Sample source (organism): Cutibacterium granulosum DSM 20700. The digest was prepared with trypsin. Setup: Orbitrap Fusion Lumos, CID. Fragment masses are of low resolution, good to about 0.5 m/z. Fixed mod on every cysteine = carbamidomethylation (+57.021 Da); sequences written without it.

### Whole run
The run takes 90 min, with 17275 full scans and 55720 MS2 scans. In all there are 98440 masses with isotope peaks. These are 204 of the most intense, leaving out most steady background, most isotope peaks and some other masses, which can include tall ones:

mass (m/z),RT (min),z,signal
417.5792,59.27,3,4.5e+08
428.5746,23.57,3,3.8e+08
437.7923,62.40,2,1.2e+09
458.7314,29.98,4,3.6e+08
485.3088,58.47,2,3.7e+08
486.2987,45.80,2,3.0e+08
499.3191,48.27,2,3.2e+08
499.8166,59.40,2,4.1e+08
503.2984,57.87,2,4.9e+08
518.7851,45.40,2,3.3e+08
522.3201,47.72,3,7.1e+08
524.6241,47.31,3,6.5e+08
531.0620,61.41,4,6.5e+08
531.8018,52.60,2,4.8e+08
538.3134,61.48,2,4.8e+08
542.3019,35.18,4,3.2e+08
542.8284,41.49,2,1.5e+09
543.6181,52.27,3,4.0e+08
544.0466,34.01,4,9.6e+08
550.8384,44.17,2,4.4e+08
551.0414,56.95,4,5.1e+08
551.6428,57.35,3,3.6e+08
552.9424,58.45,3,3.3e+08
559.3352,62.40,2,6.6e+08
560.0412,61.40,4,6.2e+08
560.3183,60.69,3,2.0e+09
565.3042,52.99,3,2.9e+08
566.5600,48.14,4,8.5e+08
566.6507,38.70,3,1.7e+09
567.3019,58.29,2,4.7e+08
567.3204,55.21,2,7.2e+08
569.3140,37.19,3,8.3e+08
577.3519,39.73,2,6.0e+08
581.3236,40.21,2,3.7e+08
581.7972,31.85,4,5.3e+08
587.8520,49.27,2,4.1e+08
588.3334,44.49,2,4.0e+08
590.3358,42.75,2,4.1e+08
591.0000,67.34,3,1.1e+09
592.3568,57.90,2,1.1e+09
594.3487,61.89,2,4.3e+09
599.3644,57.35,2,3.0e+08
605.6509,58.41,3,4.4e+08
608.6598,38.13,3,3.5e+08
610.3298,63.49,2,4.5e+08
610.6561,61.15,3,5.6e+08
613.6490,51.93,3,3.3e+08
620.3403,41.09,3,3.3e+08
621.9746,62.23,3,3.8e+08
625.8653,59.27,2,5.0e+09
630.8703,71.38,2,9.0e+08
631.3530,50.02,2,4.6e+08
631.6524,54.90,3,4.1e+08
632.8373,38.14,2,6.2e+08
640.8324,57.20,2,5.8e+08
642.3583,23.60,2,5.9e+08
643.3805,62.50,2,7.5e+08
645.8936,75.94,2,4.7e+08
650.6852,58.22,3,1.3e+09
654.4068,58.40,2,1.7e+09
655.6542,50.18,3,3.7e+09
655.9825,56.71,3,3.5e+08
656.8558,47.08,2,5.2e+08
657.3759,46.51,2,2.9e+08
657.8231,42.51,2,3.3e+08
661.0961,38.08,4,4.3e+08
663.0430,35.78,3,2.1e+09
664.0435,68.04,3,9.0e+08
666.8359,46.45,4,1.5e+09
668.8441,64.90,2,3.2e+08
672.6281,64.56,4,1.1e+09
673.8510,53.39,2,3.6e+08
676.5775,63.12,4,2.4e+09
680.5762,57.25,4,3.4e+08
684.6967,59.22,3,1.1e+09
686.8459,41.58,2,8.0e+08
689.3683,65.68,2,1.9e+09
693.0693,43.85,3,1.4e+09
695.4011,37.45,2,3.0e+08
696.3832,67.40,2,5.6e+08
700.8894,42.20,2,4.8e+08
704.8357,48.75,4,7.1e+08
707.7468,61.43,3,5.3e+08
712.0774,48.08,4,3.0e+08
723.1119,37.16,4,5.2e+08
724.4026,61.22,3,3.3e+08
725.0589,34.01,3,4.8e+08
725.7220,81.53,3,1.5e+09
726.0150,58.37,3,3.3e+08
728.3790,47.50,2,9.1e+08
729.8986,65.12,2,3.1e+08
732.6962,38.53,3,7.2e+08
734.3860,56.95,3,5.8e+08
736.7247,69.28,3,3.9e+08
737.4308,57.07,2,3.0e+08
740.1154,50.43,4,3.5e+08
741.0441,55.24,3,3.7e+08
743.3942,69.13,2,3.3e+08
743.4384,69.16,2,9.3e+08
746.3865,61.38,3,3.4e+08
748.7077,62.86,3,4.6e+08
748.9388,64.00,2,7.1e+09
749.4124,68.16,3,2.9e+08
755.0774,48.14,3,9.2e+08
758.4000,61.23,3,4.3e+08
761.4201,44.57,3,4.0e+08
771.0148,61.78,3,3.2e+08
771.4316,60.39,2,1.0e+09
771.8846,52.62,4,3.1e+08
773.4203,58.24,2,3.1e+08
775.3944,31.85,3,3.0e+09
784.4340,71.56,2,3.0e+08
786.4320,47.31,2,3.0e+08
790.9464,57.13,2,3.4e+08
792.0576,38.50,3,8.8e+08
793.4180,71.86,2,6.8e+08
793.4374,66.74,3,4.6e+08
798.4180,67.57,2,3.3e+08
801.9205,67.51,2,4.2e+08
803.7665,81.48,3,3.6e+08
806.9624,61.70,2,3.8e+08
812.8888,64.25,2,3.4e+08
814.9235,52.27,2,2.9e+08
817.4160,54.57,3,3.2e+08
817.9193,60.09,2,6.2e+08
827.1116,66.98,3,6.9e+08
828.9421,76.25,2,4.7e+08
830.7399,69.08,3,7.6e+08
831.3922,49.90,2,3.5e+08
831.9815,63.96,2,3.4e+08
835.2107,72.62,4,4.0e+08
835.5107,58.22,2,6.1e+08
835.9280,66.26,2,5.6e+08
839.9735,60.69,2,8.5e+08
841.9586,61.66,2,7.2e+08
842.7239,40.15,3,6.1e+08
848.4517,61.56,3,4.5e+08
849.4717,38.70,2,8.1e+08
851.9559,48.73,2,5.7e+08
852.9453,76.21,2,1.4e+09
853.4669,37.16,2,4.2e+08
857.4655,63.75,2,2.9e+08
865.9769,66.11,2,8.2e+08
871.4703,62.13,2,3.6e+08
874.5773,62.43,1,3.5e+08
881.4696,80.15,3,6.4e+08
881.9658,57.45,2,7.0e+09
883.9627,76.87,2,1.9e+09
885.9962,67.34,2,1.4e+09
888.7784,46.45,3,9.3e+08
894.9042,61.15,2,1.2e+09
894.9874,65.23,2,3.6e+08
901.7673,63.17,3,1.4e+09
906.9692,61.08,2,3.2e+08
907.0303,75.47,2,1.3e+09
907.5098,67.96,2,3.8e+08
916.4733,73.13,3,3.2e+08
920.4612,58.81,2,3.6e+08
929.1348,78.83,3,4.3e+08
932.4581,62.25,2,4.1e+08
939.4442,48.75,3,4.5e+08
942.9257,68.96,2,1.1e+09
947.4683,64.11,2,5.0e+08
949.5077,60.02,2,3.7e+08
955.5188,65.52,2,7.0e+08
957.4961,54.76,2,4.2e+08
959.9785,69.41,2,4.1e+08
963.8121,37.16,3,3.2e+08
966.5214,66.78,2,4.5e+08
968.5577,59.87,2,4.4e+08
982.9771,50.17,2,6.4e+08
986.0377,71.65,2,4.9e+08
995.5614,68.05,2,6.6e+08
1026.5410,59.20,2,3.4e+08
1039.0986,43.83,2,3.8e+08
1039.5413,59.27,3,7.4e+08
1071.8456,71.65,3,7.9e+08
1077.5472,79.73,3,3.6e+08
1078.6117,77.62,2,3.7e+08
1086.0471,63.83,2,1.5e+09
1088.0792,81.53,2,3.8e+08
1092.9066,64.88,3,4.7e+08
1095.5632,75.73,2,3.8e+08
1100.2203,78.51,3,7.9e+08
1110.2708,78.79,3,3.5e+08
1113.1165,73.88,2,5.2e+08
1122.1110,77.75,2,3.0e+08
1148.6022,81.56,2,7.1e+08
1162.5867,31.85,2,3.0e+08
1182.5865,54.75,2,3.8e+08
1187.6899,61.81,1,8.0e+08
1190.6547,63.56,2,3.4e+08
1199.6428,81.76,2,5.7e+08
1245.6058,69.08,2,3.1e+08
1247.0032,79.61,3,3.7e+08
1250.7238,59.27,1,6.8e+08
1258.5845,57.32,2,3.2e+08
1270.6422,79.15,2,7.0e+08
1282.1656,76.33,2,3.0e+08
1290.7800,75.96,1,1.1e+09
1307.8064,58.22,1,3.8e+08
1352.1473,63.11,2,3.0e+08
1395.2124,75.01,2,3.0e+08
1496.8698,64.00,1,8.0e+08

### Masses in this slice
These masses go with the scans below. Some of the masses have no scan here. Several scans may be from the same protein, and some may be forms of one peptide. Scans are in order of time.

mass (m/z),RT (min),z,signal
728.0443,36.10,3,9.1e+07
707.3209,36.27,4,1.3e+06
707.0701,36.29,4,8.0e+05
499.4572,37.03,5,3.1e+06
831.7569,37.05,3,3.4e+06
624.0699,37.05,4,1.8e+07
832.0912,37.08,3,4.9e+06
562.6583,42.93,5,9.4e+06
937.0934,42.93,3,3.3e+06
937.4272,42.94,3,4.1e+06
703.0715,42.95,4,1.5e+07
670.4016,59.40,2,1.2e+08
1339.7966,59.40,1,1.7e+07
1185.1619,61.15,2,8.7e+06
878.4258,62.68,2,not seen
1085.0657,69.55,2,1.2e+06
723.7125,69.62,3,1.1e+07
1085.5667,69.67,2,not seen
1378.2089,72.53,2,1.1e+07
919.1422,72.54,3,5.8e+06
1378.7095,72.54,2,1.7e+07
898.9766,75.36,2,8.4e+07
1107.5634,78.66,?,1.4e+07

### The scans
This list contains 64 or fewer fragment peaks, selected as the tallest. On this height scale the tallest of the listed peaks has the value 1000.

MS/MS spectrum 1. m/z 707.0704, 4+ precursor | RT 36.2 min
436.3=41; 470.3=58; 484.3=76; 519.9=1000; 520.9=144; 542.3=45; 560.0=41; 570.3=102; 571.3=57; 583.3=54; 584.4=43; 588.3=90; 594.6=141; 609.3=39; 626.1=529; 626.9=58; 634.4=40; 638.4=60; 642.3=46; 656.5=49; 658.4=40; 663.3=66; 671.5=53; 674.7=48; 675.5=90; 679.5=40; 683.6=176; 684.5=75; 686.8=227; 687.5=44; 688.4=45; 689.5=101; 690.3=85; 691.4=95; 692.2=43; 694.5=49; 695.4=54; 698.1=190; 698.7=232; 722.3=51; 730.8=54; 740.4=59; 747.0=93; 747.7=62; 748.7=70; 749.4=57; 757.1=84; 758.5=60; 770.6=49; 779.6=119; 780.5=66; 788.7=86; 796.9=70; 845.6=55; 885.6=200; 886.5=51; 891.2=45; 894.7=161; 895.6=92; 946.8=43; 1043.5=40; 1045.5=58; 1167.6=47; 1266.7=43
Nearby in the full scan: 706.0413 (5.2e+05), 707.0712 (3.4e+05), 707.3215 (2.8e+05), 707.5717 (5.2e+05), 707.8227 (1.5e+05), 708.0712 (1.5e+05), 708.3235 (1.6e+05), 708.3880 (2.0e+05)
Best candidate: EYTGHGIGTEM(ox)HMDPDVPNWGRPGR
Probability: 0.50
Other contenders: EYTGHGIGTEMHM(ox)DPDVPNWGRPGR 0.40
The site of the modification is ambiguous.
From: Methionine aminopeptidase (map, A0A9X5LUK6)
Fragment ions for the leading candidate: 519.9 = y9(2+), 626.1 = y11(2+), 885.6 = b16-H2O(2+), 683.6 = y12(2+), 894.7 = b16(2+), 594.6 = y15(3+), 779.6 = b14-H2O(2+), 570.3 = b5-H2O, 747.0 = y20(3+), 588.3 = b5, 788.7 = b14(2+), 758.5 = b7, 1045.5 = b10, 730.8 = b13(2+), 542.3 = y5

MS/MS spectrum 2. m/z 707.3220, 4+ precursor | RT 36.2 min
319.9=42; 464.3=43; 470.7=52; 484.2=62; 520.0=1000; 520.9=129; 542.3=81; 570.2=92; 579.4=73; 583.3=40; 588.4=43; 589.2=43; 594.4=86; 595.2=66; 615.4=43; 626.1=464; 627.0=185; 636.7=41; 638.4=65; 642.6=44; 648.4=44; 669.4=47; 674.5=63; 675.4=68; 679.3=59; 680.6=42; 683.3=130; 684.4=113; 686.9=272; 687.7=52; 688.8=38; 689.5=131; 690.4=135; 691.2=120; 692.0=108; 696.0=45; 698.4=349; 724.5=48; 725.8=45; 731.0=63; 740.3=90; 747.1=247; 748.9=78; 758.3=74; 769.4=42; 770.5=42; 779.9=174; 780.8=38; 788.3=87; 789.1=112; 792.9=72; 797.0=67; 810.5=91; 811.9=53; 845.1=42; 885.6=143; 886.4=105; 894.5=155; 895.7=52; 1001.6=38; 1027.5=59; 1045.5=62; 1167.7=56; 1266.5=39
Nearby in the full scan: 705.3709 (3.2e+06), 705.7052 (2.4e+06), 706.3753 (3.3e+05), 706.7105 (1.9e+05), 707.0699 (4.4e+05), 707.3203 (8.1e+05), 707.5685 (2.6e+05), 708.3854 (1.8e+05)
Best candidate: EYTGHGIGTEM(ox)HMDPDVPNWGRPGR selected as M+1
Probability: 0.75
Other contenders: EYTGHGIGTEMHM(ox)DPDVPNWGRPGR selected as M+1 0.15
The site of the modification is ambiguous.
From: Methionine aminopeptidase (map, A0A9X5LUK6)
Fragment ions for the leading candidate: 520.0 = y9(2+), 626.1 = y11(2+), 747.1 = y20(3+), 894.5 = b16(2+), 885.6 = b16-H2O(2+), 690.4 = y18(3+), 683.3 = y12(2+), 570.2 = b5-H2O, 788.3 = b14(2+), 594.4 = y15(3+), 542.3 = y5, 748.9 = y13(2+), 758.3 = b7, 731.0 = b13(2+), 1045.5 = b10, 1027.5 = b10-H2O, 588.4 = b5

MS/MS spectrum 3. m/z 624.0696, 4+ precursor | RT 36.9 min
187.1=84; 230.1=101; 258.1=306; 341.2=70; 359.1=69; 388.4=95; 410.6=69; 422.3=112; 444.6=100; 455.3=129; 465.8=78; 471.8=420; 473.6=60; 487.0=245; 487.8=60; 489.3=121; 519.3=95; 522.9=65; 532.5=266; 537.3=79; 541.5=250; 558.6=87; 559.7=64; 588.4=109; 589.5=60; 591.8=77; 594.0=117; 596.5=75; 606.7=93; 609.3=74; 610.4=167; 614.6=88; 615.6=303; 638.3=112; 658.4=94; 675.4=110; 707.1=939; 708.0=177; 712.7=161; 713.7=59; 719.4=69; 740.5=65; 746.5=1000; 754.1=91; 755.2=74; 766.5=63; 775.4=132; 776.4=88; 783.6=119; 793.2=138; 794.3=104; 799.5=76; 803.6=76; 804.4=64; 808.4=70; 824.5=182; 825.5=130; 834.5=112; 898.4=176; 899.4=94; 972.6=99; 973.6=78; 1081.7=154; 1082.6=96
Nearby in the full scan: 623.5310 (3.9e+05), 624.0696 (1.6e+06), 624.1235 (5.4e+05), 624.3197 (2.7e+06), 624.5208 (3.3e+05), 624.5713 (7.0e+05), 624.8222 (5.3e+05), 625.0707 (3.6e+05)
Best candidate: AWTIHKGDTAPEAAGVIHTDFQK
Probability: 0.99
From: Ribosome-binding ATPase YchF (ychF, A0A9X5LSK3)
Fragment ions: 746.5 = y21(3+), 707.1 = y13(2+), 471.8 = y13(3+), 258.1 = b2, 541.5 = b10(2+), 1081.7 = b10, 793.2 = y15(2+), 775.4 = y6, 455.3 = b8(2+), 594.0 = y11(2+), 638.3 = y5, 422.3 = y3, 230.1 = a2, 1082.6 = b10+i, 519.3 = y4-H2O, 388.4 = y6(2+), 658.4 = y12(2+), 754.1 = b15(2+), 558.6 = y10(2+), 537.3 = y4, 803.6 = b16(2+), 609.3 = b5, 341.2 = b3-H2O, 719.4 = b6-H2O, 359.1 = b3, 766.5 = a7

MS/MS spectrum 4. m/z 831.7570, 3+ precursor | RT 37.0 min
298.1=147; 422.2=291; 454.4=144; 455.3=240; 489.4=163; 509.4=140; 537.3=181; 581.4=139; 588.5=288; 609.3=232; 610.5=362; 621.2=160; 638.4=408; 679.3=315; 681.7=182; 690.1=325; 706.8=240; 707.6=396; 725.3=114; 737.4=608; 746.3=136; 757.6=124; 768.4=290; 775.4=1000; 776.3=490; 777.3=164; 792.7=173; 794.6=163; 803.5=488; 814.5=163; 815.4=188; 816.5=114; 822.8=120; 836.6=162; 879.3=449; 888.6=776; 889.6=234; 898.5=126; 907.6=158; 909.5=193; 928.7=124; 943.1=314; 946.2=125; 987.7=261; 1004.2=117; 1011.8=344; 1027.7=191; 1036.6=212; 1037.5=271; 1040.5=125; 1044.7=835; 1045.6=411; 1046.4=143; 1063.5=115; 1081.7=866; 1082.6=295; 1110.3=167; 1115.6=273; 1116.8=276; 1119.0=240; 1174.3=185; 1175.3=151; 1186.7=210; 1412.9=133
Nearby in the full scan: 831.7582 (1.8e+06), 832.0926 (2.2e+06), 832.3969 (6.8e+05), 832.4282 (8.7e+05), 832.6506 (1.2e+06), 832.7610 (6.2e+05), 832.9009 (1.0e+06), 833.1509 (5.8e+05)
Same neutral mass as scan 3, at another charge and at about the same time. Shared peaks include that scan's b5, b10, b16(2+), y3, y4, y5, y6 and y21(3+).
Best candidate: AWTIHKGDTAPEAAGVIHTDFQK
Probability: 0.99
From: Ribosome-binding ATPase YchF (ychF, A0A9X5LSK3)
Fragment ions: 775.4 = y6, 1081.7 = b10, 1044.7 = y9, 888.6 = y7, 737.4 = b6, 776.3 = y6+i, 803.5 = b16(2+), 879.3 = y17(2+), 1045.6 = y9+i, 638.4 = y5, 1011.8 = y19(2+), 690.1 = b13(2+), 943.1 = y18(2+), 1082.6 = b10+i, 422.2 = y3, 1115.6 = y10, 987.7 = y8, 1119.0 = y21(2+), 889.6 = y7+i, 609.3 = b5, 1036.6 = b20(2+), 1186.7 = y11, 909.5 = b8, 1027.7 = b20-H2O(2+) or y9-NH3, 1174.3 = b22(2+), 537.3 = y4, 794.6 = b7 or b16-H2O(2+), 746.3 = y21(3+), 1412.9 = y13, 928.7 = b18(2+), 1063.5 = b10-H2O, 725.3 = b14(2+)

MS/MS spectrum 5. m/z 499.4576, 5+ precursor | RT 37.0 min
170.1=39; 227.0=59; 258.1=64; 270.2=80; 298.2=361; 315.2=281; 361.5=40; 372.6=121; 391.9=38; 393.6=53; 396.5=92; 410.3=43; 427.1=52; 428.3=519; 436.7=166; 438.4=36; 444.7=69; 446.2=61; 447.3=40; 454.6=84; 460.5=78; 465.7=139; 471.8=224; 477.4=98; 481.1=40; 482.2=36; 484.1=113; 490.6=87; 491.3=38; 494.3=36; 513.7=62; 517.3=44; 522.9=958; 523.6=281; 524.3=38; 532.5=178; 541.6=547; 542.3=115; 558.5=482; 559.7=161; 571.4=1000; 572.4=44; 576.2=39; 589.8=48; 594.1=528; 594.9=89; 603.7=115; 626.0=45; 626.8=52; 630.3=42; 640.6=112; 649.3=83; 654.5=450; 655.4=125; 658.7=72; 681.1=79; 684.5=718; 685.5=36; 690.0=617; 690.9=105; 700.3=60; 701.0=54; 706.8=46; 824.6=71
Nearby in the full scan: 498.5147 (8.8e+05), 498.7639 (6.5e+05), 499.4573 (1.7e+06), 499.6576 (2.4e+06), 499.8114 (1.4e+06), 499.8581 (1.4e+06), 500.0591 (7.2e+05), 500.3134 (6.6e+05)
The same neutral mass as scan 3, at another charge and at about the same time. Shared peaks include scan 3's b10(2+), y10(2+), y11(2+) and y13(3+).
Best candidate: AWTIHKGDTAPEAAGVIHTDFQK
Probability: 0.90
From: Ribosome-binding ATPase YchF (ychF, A0A9X5LSK3)
Fragment ions: 522.9 = y9(2+), 690.0 = b13(2+), 541.6 = b10(2+), 594.1 = y11(2+), 558.5 = y10(2+), 654.5 = b12(2+), 471.8 = y13(3+), 436.7 = b12(3+), 484.1 = b14(3+), 396.5 = y11(3+), 649.3 = y12-H2O(2+), 589.8 = b11(2+)

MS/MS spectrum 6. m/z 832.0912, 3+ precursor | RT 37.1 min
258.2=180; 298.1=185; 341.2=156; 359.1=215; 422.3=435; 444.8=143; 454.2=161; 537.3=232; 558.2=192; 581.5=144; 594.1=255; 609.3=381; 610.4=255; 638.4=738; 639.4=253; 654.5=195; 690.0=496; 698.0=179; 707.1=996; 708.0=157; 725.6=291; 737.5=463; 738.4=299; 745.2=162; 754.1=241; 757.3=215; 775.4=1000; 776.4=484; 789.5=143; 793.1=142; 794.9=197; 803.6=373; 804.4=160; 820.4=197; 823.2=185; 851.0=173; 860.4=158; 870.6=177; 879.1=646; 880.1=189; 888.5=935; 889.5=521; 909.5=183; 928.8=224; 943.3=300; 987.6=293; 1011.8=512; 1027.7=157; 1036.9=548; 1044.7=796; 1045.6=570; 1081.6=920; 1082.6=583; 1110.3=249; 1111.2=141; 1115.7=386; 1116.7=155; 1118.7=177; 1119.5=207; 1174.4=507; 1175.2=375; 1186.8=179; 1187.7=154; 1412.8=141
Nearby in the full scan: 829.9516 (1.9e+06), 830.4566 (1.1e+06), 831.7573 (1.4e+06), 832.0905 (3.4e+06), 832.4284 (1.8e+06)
Best candidate: AWTIHKGDTAPEAAGVIHTDFQK selected as M+1
Probability: 0.99
From: Ribosome-binding ATPase YchF (ychF, A0A9X5LSK3)
Fragment ions: 775.4 = y6, 707.1 = y13(2+), 888.5 = y7, 1081.6 = b10, 1044.7 = y9, 638.4 = y5, 879.1 = y17(2+), 1082.6 = b10+i, 1045.6 = y9+i, 1036.9 = b20(2+), 889.5 = y7+i, 1011.8 = y19(2+), 1174.4 = b22(2+), 690.0 = b13(2+), 776.4 = y6+i, 737.5 = b6, 422.3 = y3, 1115.7 = y10, 609.3 = b5, 803.6 = b16(2+), 943.3 = y18(2+), 987.6 = y8, 725.6 = b14(2+), 594.1 = y11(2+), 639.4 = y5+i, 1110.3 = b21(2+), 754.1 = b15(2+), 537.3 = y4, 928.8 = b18(2+), 757.3 = y6-H2O, 359.1 = b3, 654.5 = b12(2+), 909.5 = b8, 258.2 = b2, 698.0 = y13-H2O(2+), 1186.8 = y11, 1118.7 = y21(2+), 745.2 = b15-H2O(2+), 860.4 = b17(2+), 1027.7 = b20-H2O(2+) or y9-NH3, 341.2 = b3-H2O, 1116.7 = y10+i, 1187.7 = y11+i, 444.8 = y7(2+), 793.1 = y15(2+), 1412.8 = y13

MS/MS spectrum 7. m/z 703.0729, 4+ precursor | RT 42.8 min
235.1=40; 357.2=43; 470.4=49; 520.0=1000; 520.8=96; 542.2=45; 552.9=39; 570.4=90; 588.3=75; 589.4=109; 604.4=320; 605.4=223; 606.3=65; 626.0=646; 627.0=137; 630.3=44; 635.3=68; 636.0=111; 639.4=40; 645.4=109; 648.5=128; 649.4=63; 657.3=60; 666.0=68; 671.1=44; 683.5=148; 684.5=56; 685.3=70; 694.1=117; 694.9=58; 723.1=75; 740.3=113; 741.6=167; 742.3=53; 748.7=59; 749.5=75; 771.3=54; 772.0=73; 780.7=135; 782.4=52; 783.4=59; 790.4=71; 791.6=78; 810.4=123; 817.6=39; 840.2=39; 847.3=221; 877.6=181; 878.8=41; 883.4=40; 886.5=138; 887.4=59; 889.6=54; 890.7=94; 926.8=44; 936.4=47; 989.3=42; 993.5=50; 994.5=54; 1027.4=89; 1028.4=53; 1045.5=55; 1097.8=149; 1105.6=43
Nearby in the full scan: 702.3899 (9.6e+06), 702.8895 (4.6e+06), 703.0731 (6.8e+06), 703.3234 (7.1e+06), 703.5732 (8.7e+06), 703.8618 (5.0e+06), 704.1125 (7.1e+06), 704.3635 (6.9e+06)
Best candidate: EYTGHGIGTEMHMDPDVPNWGRPGR
Probability: 0.99
From: Methionine aminopeptidase (map, A0A9X5LUK6)
Fragment ions: 520.0 = y9(2+), 626.0 = y11(2+), 877.6 = b16-H2O(2+), 741.6 = y20(3+), 683.5 = y12(2+), 886.5 = b16(2+), 780.7 = b14(2+), 648.5 = b12-H2O(2+), 645.4 = b6, 1027.4 = b10-H2O, 588.3 = b5, 657.3 = b12(2+), 1045.5 = b10, 1028.4 = b10-H2O+i, 542.2 = y5, 817.6 = y14(2+)

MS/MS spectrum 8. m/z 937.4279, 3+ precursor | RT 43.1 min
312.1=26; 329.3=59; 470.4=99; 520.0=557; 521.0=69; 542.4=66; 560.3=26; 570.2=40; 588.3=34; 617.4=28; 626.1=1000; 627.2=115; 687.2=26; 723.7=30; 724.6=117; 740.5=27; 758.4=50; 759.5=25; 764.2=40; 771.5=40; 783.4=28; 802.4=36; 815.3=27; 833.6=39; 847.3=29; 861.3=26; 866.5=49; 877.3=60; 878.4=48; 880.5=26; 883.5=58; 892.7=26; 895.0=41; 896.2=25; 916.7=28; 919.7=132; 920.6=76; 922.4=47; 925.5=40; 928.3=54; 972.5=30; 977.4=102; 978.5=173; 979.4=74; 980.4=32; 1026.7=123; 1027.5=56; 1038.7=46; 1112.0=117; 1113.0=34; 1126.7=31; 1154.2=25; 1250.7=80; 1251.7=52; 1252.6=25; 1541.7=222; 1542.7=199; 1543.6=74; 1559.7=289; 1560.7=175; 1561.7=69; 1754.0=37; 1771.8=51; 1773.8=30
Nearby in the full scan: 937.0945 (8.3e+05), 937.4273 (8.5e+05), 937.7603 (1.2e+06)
Best candidate: EYTGHGIGTEMHMDPDVPNWGRPGR selected as M+1
Probability: 0.75
Other contenders: EYTGHGIGTEMHMDPDVPN(deam)WGRPGR 0.15
A deamidated peptide is hard to tell from a heavier isotope of the unmodified one.
From: Methionine aminopeptidase (map, A0A9X5LUK6)
Fragment ions for the leading candidate: 626.1 = y11(2+), 520.0 = y9(2+), 1559.7 = b14, 1541.7 = b14-H2O, 1542.7 = b14-H2O+i, 1560.7 = b14+i, 1026.7 = y18(2+), 470.4 = y8(2+), 1250.7 = y11, 542.4 = y5, 329.3 = y3, 1251.7 = y11+i, 1771.8 = b16, 758.4 = b7, 1038.7 = y9, 588.3 = b5, 916.7 = b9, 815.3 = b8, 759.5 = b7+i

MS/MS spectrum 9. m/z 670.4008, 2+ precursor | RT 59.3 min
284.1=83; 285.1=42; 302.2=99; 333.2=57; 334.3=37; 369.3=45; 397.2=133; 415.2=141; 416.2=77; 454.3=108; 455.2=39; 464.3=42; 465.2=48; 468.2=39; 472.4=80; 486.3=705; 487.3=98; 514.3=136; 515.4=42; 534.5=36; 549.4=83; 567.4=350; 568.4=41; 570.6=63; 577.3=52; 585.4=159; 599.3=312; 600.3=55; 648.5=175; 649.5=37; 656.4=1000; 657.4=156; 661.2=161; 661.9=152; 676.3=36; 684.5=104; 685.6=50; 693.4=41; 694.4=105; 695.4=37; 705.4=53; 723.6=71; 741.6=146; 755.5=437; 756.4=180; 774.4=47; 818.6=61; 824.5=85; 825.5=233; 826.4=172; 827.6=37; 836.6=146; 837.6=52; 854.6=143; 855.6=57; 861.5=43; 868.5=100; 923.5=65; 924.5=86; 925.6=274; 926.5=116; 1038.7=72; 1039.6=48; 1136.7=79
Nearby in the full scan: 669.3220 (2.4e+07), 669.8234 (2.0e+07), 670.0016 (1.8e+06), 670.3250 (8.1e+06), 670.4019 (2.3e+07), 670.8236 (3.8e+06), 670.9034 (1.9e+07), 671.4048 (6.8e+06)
Best candidate: SLTIGIVGLPNAGK
Probability: 0.99
From: Ribosome-binding ATPase YchF (ychF, A0A9X5LSK3)
Fragment ions: 656.4 = y7, 486.3 = y5, 755.5 = y8, 567.4 = b6-H2O, 599.3 = y6, 925.6 = y10, 756.4 = y8+i, 585.4 = b6, 657.4 = y7+i, 836.6 = b9-H2O, 741.6 = b8, 854.6 = b9, 415.2 = b4, 397.2 = b4-H2O, 926.5 = y10+i, 454.3 = b5-H2O, 684.5 = b7, 868.5 = y9, 302.2 = b3, 487.3 = y5+i, 472.4 = b5, 1136.7 = b12, 1038.7 = y11, 723.6 = b8-H2O, 570.6 = y12(2+), 855.6 = b9+i, 600.3 = y6+i, 837.6 = b9-H2O+i, 685.6 = b7+i, 1039.6 = y11+i, 455.2 = b5-H2O+i, 468.2 = y5-H2O

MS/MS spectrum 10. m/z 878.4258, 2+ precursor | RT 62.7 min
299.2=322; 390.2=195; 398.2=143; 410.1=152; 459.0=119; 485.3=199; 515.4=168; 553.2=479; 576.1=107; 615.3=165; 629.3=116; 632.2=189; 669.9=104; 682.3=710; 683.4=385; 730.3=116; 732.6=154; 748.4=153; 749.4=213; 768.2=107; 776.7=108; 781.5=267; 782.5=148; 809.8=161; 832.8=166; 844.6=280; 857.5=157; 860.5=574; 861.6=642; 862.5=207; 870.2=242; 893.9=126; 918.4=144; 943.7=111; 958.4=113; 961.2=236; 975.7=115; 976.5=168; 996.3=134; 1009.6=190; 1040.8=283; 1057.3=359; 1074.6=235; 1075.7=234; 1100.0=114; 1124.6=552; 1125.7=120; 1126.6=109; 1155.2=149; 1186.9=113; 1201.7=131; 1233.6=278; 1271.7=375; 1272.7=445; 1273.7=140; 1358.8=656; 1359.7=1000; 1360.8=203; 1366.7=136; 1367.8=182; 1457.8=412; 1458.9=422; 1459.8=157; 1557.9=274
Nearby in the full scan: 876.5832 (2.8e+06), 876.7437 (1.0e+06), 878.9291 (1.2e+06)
Best candidate: AQVVSFDDLVEYGGEK
Probability: 0.99
From: Ribosome-binding ATPase YchF (ychF, A0A9X5LSK3)
Fragment ions: 682.3 = y6, 1358.8 = y12, 1124.6 = y10, 553.2 = y5, 1458.9 = y13+i, 1457.8 = y13, 683.4 = y6+i, 1271.7 = y11, 299.2 = b3, 781.5 = y7, 1074.6 = b10, 485.3 = b5, 390.2 = y4, 1009.6 = y9, 615.3 = b6-NH3, 782.5 = y7+i, 398.2 = b4, 1366.7 = b12, 1125.7 = y10+i, 730.3 = b7-NH3, 975.7 = b9, 958.4 = b9-NH3

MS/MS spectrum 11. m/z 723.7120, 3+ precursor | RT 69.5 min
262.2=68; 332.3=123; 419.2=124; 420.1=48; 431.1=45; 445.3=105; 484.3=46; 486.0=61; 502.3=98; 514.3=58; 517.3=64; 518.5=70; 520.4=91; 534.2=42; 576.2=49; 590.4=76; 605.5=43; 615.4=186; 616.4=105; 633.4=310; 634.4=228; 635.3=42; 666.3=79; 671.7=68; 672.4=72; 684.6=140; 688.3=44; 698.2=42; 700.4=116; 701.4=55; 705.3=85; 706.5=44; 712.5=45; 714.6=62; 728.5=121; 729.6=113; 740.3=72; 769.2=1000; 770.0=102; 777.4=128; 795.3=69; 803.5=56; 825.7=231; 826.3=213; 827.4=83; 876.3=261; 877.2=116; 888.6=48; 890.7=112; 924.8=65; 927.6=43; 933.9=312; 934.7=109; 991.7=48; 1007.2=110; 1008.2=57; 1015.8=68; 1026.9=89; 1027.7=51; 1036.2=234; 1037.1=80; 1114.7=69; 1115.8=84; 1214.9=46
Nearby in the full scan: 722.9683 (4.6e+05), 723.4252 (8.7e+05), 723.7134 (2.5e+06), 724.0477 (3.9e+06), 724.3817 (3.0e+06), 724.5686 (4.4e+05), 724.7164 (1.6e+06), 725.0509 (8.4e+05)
Best candidate: VGFDTLGLQTFLTAGEKESR
Probability: 0.99
From: Ribosome-binding ATPase YchF (ychF, A0A9X5LSK3)
Fragment ions: 769.2 = y14(2+), 933.9 = y17(2+), 633.4 = b6, 876.3 = y16(2+), 825.7 = y15(2+), 826.3 = b16(2+), 615.4 = b6-H2O, 419.2 = b4, 1007.2 = y18(2+), 502.3 = b5-H2O or y4-NH3, 520.4 = b5, 705.3 = y6, 590.4 = b11(2+), 672.4 = b7-H2O, 262.2 = y2, 803.5 = b8, 420.1 = b4+i, 706.5 = y6+i

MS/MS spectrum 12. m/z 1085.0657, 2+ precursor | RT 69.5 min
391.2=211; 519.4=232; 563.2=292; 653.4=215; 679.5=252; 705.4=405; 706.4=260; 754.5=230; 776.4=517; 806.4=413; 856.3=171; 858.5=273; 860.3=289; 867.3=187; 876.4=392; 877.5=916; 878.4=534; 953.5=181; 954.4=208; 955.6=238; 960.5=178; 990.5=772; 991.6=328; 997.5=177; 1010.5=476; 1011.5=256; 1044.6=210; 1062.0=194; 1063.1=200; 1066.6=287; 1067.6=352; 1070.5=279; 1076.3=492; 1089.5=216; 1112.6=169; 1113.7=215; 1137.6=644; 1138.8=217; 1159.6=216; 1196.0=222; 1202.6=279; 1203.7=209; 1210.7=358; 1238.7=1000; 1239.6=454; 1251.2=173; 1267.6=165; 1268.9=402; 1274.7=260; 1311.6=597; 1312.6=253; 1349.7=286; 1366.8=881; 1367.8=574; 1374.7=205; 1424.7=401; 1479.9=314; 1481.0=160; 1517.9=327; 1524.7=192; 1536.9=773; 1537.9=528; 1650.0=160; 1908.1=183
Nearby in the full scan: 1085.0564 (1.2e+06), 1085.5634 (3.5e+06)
Best candidate: VGFDTLGLQTFLTAGEKESR
Probability: 0.99
From: Ribosome-binding ATPase YchF (ychF, A0A9X5LSK3)
Fragment ions: 1238.7 = y11, 877.5 = y8, 1366.8 = y12, 1536.9 = y14, 990.5 = y9, 1137.6 = y10, 1367.8 = y12+i, 878.4 = y8+i, 1537.9 = y14+i, 776.4 = y7, 1076.3 = prec-H2O(2+), 1239.6 = y11+i, 705.4 = y6, 876.4 = y16(2+), 991.6 = y9+i, 1479.9 = y13, 860.3 = y8-NH3, 1349.7 = y12-NH3, 1274.7 = b12-H2O, 519.4 = y4, 1138.8 = y10+i, 391.2 = y3, 1908.1 = b18, 1481.0 = y13+i, 1650.0 = y15

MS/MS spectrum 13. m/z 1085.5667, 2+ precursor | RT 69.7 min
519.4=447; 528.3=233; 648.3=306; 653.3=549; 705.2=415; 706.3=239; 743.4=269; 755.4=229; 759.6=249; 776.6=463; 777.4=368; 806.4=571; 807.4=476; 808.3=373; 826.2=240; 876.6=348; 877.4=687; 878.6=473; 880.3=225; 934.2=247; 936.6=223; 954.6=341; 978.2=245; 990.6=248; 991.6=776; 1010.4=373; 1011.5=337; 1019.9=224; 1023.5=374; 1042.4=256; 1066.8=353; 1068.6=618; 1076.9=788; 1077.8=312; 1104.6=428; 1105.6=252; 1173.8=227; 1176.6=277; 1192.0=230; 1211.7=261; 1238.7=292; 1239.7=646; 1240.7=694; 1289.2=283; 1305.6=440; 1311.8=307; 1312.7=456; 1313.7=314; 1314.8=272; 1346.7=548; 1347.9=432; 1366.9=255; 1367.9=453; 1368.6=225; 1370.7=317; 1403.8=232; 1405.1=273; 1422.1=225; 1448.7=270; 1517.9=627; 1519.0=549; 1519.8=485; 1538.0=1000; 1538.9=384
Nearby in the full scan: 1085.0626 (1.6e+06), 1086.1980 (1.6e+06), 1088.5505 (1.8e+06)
Relative to scan 12, this peptide measures about 1.00 Da heavier. The peaks in common include scan 12's y4, y6, y7, y8, y9, y11 and y16(2+).
Best candidate: VGFDTLGLQ(deam)TFLTAGEKESR
Probability: 0.70
Other contenders: VGFDTLGLQTFLTAGEKESR selected as M+1 0.15; SKGHQDPGATSLTLFIEAAAR 0.05
From: Ribosome-binding ATPase YchF (ychF, A0A9X5LSK3)
Fragment ions for the leading candidate: 1538.0 = y14, 1076.9 = prec-H2O(2+), 877.4 = y8, 878.6 = y8+i, 776.6 = y7, 1367.9 = y12, 519.4 = y4, 705.2 = y6, 1538.9 = y14+i, 876.6 = y16(2+), 648.3 = y5, 1238.7 = y11, 1366.9 = a13, 759.6 = y7-NH3, 990.6 = y9, 934.2 = y17(2+), 826.2 = y15(2+), 706.3 = y6+i

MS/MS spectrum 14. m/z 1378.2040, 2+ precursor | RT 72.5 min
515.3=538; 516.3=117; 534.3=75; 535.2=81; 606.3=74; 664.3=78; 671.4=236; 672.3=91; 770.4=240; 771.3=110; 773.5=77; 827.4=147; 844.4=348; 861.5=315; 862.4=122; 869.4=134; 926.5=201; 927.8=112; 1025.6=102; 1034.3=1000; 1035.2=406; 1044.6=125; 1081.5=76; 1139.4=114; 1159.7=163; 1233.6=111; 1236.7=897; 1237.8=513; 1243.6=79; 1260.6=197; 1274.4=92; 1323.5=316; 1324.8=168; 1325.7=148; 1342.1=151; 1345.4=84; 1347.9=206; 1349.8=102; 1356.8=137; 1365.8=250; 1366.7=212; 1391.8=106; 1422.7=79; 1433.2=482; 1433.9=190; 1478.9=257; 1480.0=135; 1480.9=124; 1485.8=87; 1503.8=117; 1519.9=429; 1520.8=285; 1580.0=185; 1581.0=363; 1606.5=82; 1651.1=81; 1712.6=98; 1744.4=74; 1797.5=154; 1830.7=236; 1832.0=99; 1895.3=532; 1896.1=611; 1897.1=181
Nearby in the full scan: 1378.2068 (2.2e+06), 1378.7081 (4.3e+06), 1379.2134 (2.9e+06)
Best candidate: NDVLAANYPFATIEPNVGVVGVPDQR
Probability: 0.99
From: Ribosome-binding ATPase YchF (ychF, A0A9X5LSK3)
Fragment ions: 1236.7 = y12, 1896.1 = y18+i, 515.3 = y4, 1895.3 = y18, 1237.8 = y12+i, 1519.9 = b14, 844.4 = b8-NH3, 861.5 = b8, 1520.8 = b14+i, 1478.9 = y14, 1365.8 = y13, 770.4 = y7, 671.4 = y6, 1366.7 = y13+i, 1347.9 = y13-H2O, 926.5 = y9, 1260.6 = b12-NH3, 1580.0 = y15, 1159.7 = b11-NH3, 1480.0 = y14+i, 869.4 = y8, 862.4 = b8+i, 516.3 = y4+i, 771.3 = y7+i, 1025.6 = y10, 672.3 = y6+i

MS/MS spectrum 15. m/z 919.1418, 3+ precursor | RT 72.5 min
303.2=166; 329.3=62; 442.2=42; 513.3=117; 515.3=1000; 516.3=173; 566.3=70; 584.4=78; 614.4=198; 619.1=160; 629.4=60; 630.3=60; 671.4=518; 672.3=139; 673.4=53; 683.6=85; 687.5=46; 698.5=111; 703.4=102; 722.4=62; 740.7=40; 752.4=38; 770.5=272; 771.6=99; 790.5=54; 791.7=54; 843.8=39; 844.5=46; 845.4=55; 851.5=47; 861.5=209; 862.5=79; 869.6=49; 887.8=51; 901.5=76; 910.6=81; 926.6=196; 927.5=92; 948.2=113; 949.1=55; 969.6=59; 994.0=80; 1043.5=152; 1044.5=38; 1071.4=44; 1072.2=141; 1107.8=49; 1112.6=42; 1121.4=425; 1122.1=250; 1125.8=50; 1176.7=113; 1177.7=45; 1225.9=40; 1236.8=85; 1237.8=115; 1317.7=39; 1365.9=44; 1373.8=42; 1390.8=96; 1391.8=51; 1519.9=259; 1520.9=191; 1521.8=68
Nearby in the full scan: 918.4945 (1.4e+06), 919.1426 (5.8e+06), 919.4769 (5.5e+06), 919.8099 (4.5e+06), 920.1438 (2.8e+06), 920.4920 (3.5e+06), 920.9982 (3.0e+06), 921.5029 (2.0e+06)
Same neutral mass as scan 14, at another charge and at about the same time. Shared peaks include scan 14's b14, y4, y6, y7, y8, y9, y12 and y13.
Best candidate: NDVLAANYPFATIEPNVGVVGVPDQR
Probability: 0.99
From: Ribosome-binding ATPase YchF (ychF, A0A9X5LSK3)
Fragment ions: 515.3 = y4, 671.4 = y6, 1121.4 = b22(2+), 770.5 = y7, 1519.9 = b14, 861.5 = b8, 614.4 = y5, 926.6 = y9, 1520.9 = b14+i, 516.3 = y4+i, 303.2 = y2, 619.1 = y12(2+), 1043.5 = b20(2+), 672.3 = y6+i, 513.3 = b5, 1176.7 = b11, 948.2 = y18(2+), 698.5 = b7, 771.6 = y7+i, 1390.8 = b13, 927.5 = y9+i, 683.6 = y13(2+), 1236.8 = y12, 994.0 = b19(2+), 862.5 = b8+i, 584.4 = b6, 566.3 = b6-H2O, 329.3 = b3, 790.5 = y15(2+), 1391.8 = b13+i, 869.6 = y8, 851.5 = y8-H2O, 844.5 = b8-NH3, 1177.7 = b11+i, 1365.9 = y13, 1373.8 = b13-NH3, 442.2 = b4, 752.4 = y7-H2O

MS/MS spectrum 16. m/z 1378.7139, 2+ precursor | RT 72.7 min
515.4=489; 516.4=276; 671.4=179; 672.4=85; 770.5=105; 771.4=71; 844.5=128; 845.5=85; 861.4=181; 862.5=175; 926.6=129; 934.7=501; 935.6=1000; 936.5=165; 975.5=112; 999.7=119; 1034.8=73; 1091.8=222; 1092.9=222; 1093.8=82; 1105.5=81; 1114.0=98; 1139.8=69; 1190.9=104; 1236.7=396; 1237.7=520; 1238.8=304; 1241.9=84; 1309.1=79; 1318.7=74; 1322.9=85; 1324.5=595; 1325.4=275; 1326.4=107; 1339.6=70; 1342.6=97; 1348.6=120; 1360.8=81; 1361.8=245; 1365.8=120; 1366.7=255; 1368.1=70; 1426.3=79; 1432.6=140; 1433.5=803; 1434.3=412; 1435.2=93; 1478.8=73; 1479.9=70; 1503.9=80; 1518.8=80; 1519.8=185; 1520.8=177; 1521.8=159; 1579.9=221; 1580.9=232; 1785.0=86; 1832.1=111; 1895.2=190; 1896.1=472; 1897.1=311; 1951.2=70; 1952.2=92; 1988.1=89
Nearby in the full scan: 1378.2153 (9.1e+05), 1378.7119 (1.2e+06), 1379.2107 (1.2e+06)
Best candidate: NDVLAANYPFATIEPNVGVVGVPDQR selected as M+1
Probability: 0.85
From: Ribosome-binding ATPase YchF (ychF, A0A9X5LSK3)
Fragment ions: 515.4 = y4, 1236.7 = y12, 1580.9 = y15+i, 1579.9 = y15, 1895.2 = y18, 1519.8 = b14, 861.4 = b8, 671.4 = y6, 1520.8 = b14+i, 926.6 = y9, 844.5 = b8-NH3, 1365.8 = y13, 770.5 = y7, 845.5 = b8-NH3+i, 672.4 = y6+i, 1105.5 = b10, 1478.8 = y14, 1479.9 = y14+i, 1139.8 = y11

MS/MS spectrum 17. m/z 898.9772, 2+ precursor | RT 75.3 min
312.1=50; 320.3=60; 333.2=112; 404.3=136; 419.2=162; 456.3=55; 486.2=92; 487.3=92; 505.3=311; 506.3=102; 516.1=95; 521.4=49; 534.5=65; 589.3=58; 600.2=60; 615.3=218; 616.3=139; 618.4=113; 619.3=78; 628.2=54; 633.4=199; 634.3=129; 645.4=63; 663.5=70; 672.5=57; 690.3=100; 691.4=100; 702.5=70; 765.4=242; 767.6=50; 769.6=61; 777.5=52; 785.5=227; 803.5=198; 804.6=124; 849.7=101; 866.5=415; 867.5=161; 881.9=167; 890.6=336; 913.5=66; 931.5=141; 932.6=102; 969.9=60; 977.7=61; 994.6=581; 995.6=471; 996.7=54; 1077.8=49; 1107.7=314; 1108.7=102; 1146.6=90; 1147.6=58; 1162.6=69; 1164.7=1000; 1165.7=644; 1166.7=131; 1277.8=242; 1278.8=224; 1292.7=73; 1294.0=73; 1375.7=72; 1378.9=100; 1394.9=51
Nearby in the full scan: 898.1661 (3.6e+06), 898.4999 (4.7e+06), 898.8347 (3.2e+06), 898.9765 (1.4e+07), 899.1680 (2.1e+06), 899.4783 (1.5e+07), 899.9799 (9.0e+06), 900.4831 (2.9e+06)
Against scan 11, this peptide measures about 372.17 Da lighter. Shared peaks include scan 11's b4, b6 and b8. Moved by the same mass: that scan's y6 to 333.2 (y3 here).
Best candidate: VGFDTLGLQTFLTAGEK
Probability: 0.99
From: Ribosome-binding ATPase YchF (ychF, A0A9X5LSK3)
Fragment ions: 1164.7 = y11, 1165.7 = y11+i, 994.6 = y9, 995.6 = y9+i, 866.5 = y8, 1107.7 = y10, 505.3 = y5, 765.4 = y7, 1277.8 = y12, 785.5 = b8-H2O, 1278.8 = y12+i, 615.3 = b6-H2O, 633.4 = b6, 803.5 = b8, 419.2 = b4, 867.5 = y8+i, 931.5 = b9, 404.3 = y4, 804.6 = b8+i, 618.4 = y6, 333.2 = y3, 1108.7 = y10+i, 932.6 = b9+i, 506.3 = y5+i, 849.7 = y16(2+), 690.3 = b7 or y13(2+), 1378.9 = y13, 487.3 = y5-H2O, 1146.6 = y11-H2O, 1292.7 = b12, 1375.7 = b13-H2O, 1162.6 = b11-NH3, 913.5 = b9-H2O, 977.7 = y9-NH3, 672.5 = b7-H2O

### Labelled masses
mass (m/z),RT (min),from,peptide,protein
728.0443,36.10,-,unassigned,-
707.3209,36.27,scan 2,EYTGHGIGTEM(ox)HMDPDVPNWGRPGR selected as M+1 (site uncertain),map
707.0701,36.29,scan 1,EYTGHGIGTEM(ox)HMDPDVPNWGRPGR (site uncertain),map
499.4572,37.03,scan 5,AWTIHKGDTAPEAAGVIHTDFQK,ychF
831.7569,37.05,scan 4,AWTIHKGDTAPEAAGVIHTDFQK,ychF
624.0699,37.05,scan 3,AWTIHKGDTAPEAAGVIHTDFQK,ychF
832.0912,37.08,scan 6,AWTIHKGDTAPEAAGVIHTDFQK selected as M+1,ychF
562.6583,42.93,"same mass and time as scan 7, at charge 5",EYTGHGIGTEMHMDPDVPNWGRPGR,map
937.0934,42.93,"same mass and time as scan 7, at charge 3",EYTGHGIGTEMHMDPDVPNWGRPGR,map
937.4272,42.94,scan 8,EYTGHGIGTEMHMDPDVPNWGRPGR selected as M+1 (uncertain),map
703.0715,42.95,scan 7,EYTGHGIGTEMHMDPDVPNWGRPGR,map
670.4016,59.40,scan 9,SLTIGIVGLPNAGK,ychF
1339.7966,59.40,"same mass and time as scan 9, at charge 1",SLTIGIVGLPNAGK,ychF
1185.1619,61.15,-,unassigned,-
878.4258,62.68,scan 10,AQVVSFDDLVEYGGEK,ychF
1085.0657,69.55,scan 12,VGFDTLGLQTFLTAGEKESR,ychF
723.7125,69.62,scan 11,VGFDTLGLQTFLTAGEKESR,ychF
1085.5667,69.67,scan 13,VGFDTLGLQ(deam)TFLTAGEKESR (uncertain),ychF
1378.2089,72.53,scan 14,NDVLAANYPFATIEPNVGVVGVPDQR,ychF
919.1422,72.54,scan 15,NDVLAANYPFATIEPNVGVVGVPDQR,ychF
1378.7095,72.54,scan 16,NDVLAANYPFATIEPNVGVVGVPDQR selected as M+1,ychF
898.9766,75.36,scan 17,VGFDTLGLQTFLTAGEK,ychF
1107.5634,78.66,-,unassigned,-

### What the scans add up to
- Scans 3, 4, 5, 6, 9, 10, 11, 12, 13, 14, 15, 16 and 17: 6 peptides of Ribosome-binding ATPase YchF (ychF, A0A9X5LSK3). These scans cover residues 2-15, 25-50, 266-308 and 313-328 of its 357 residues.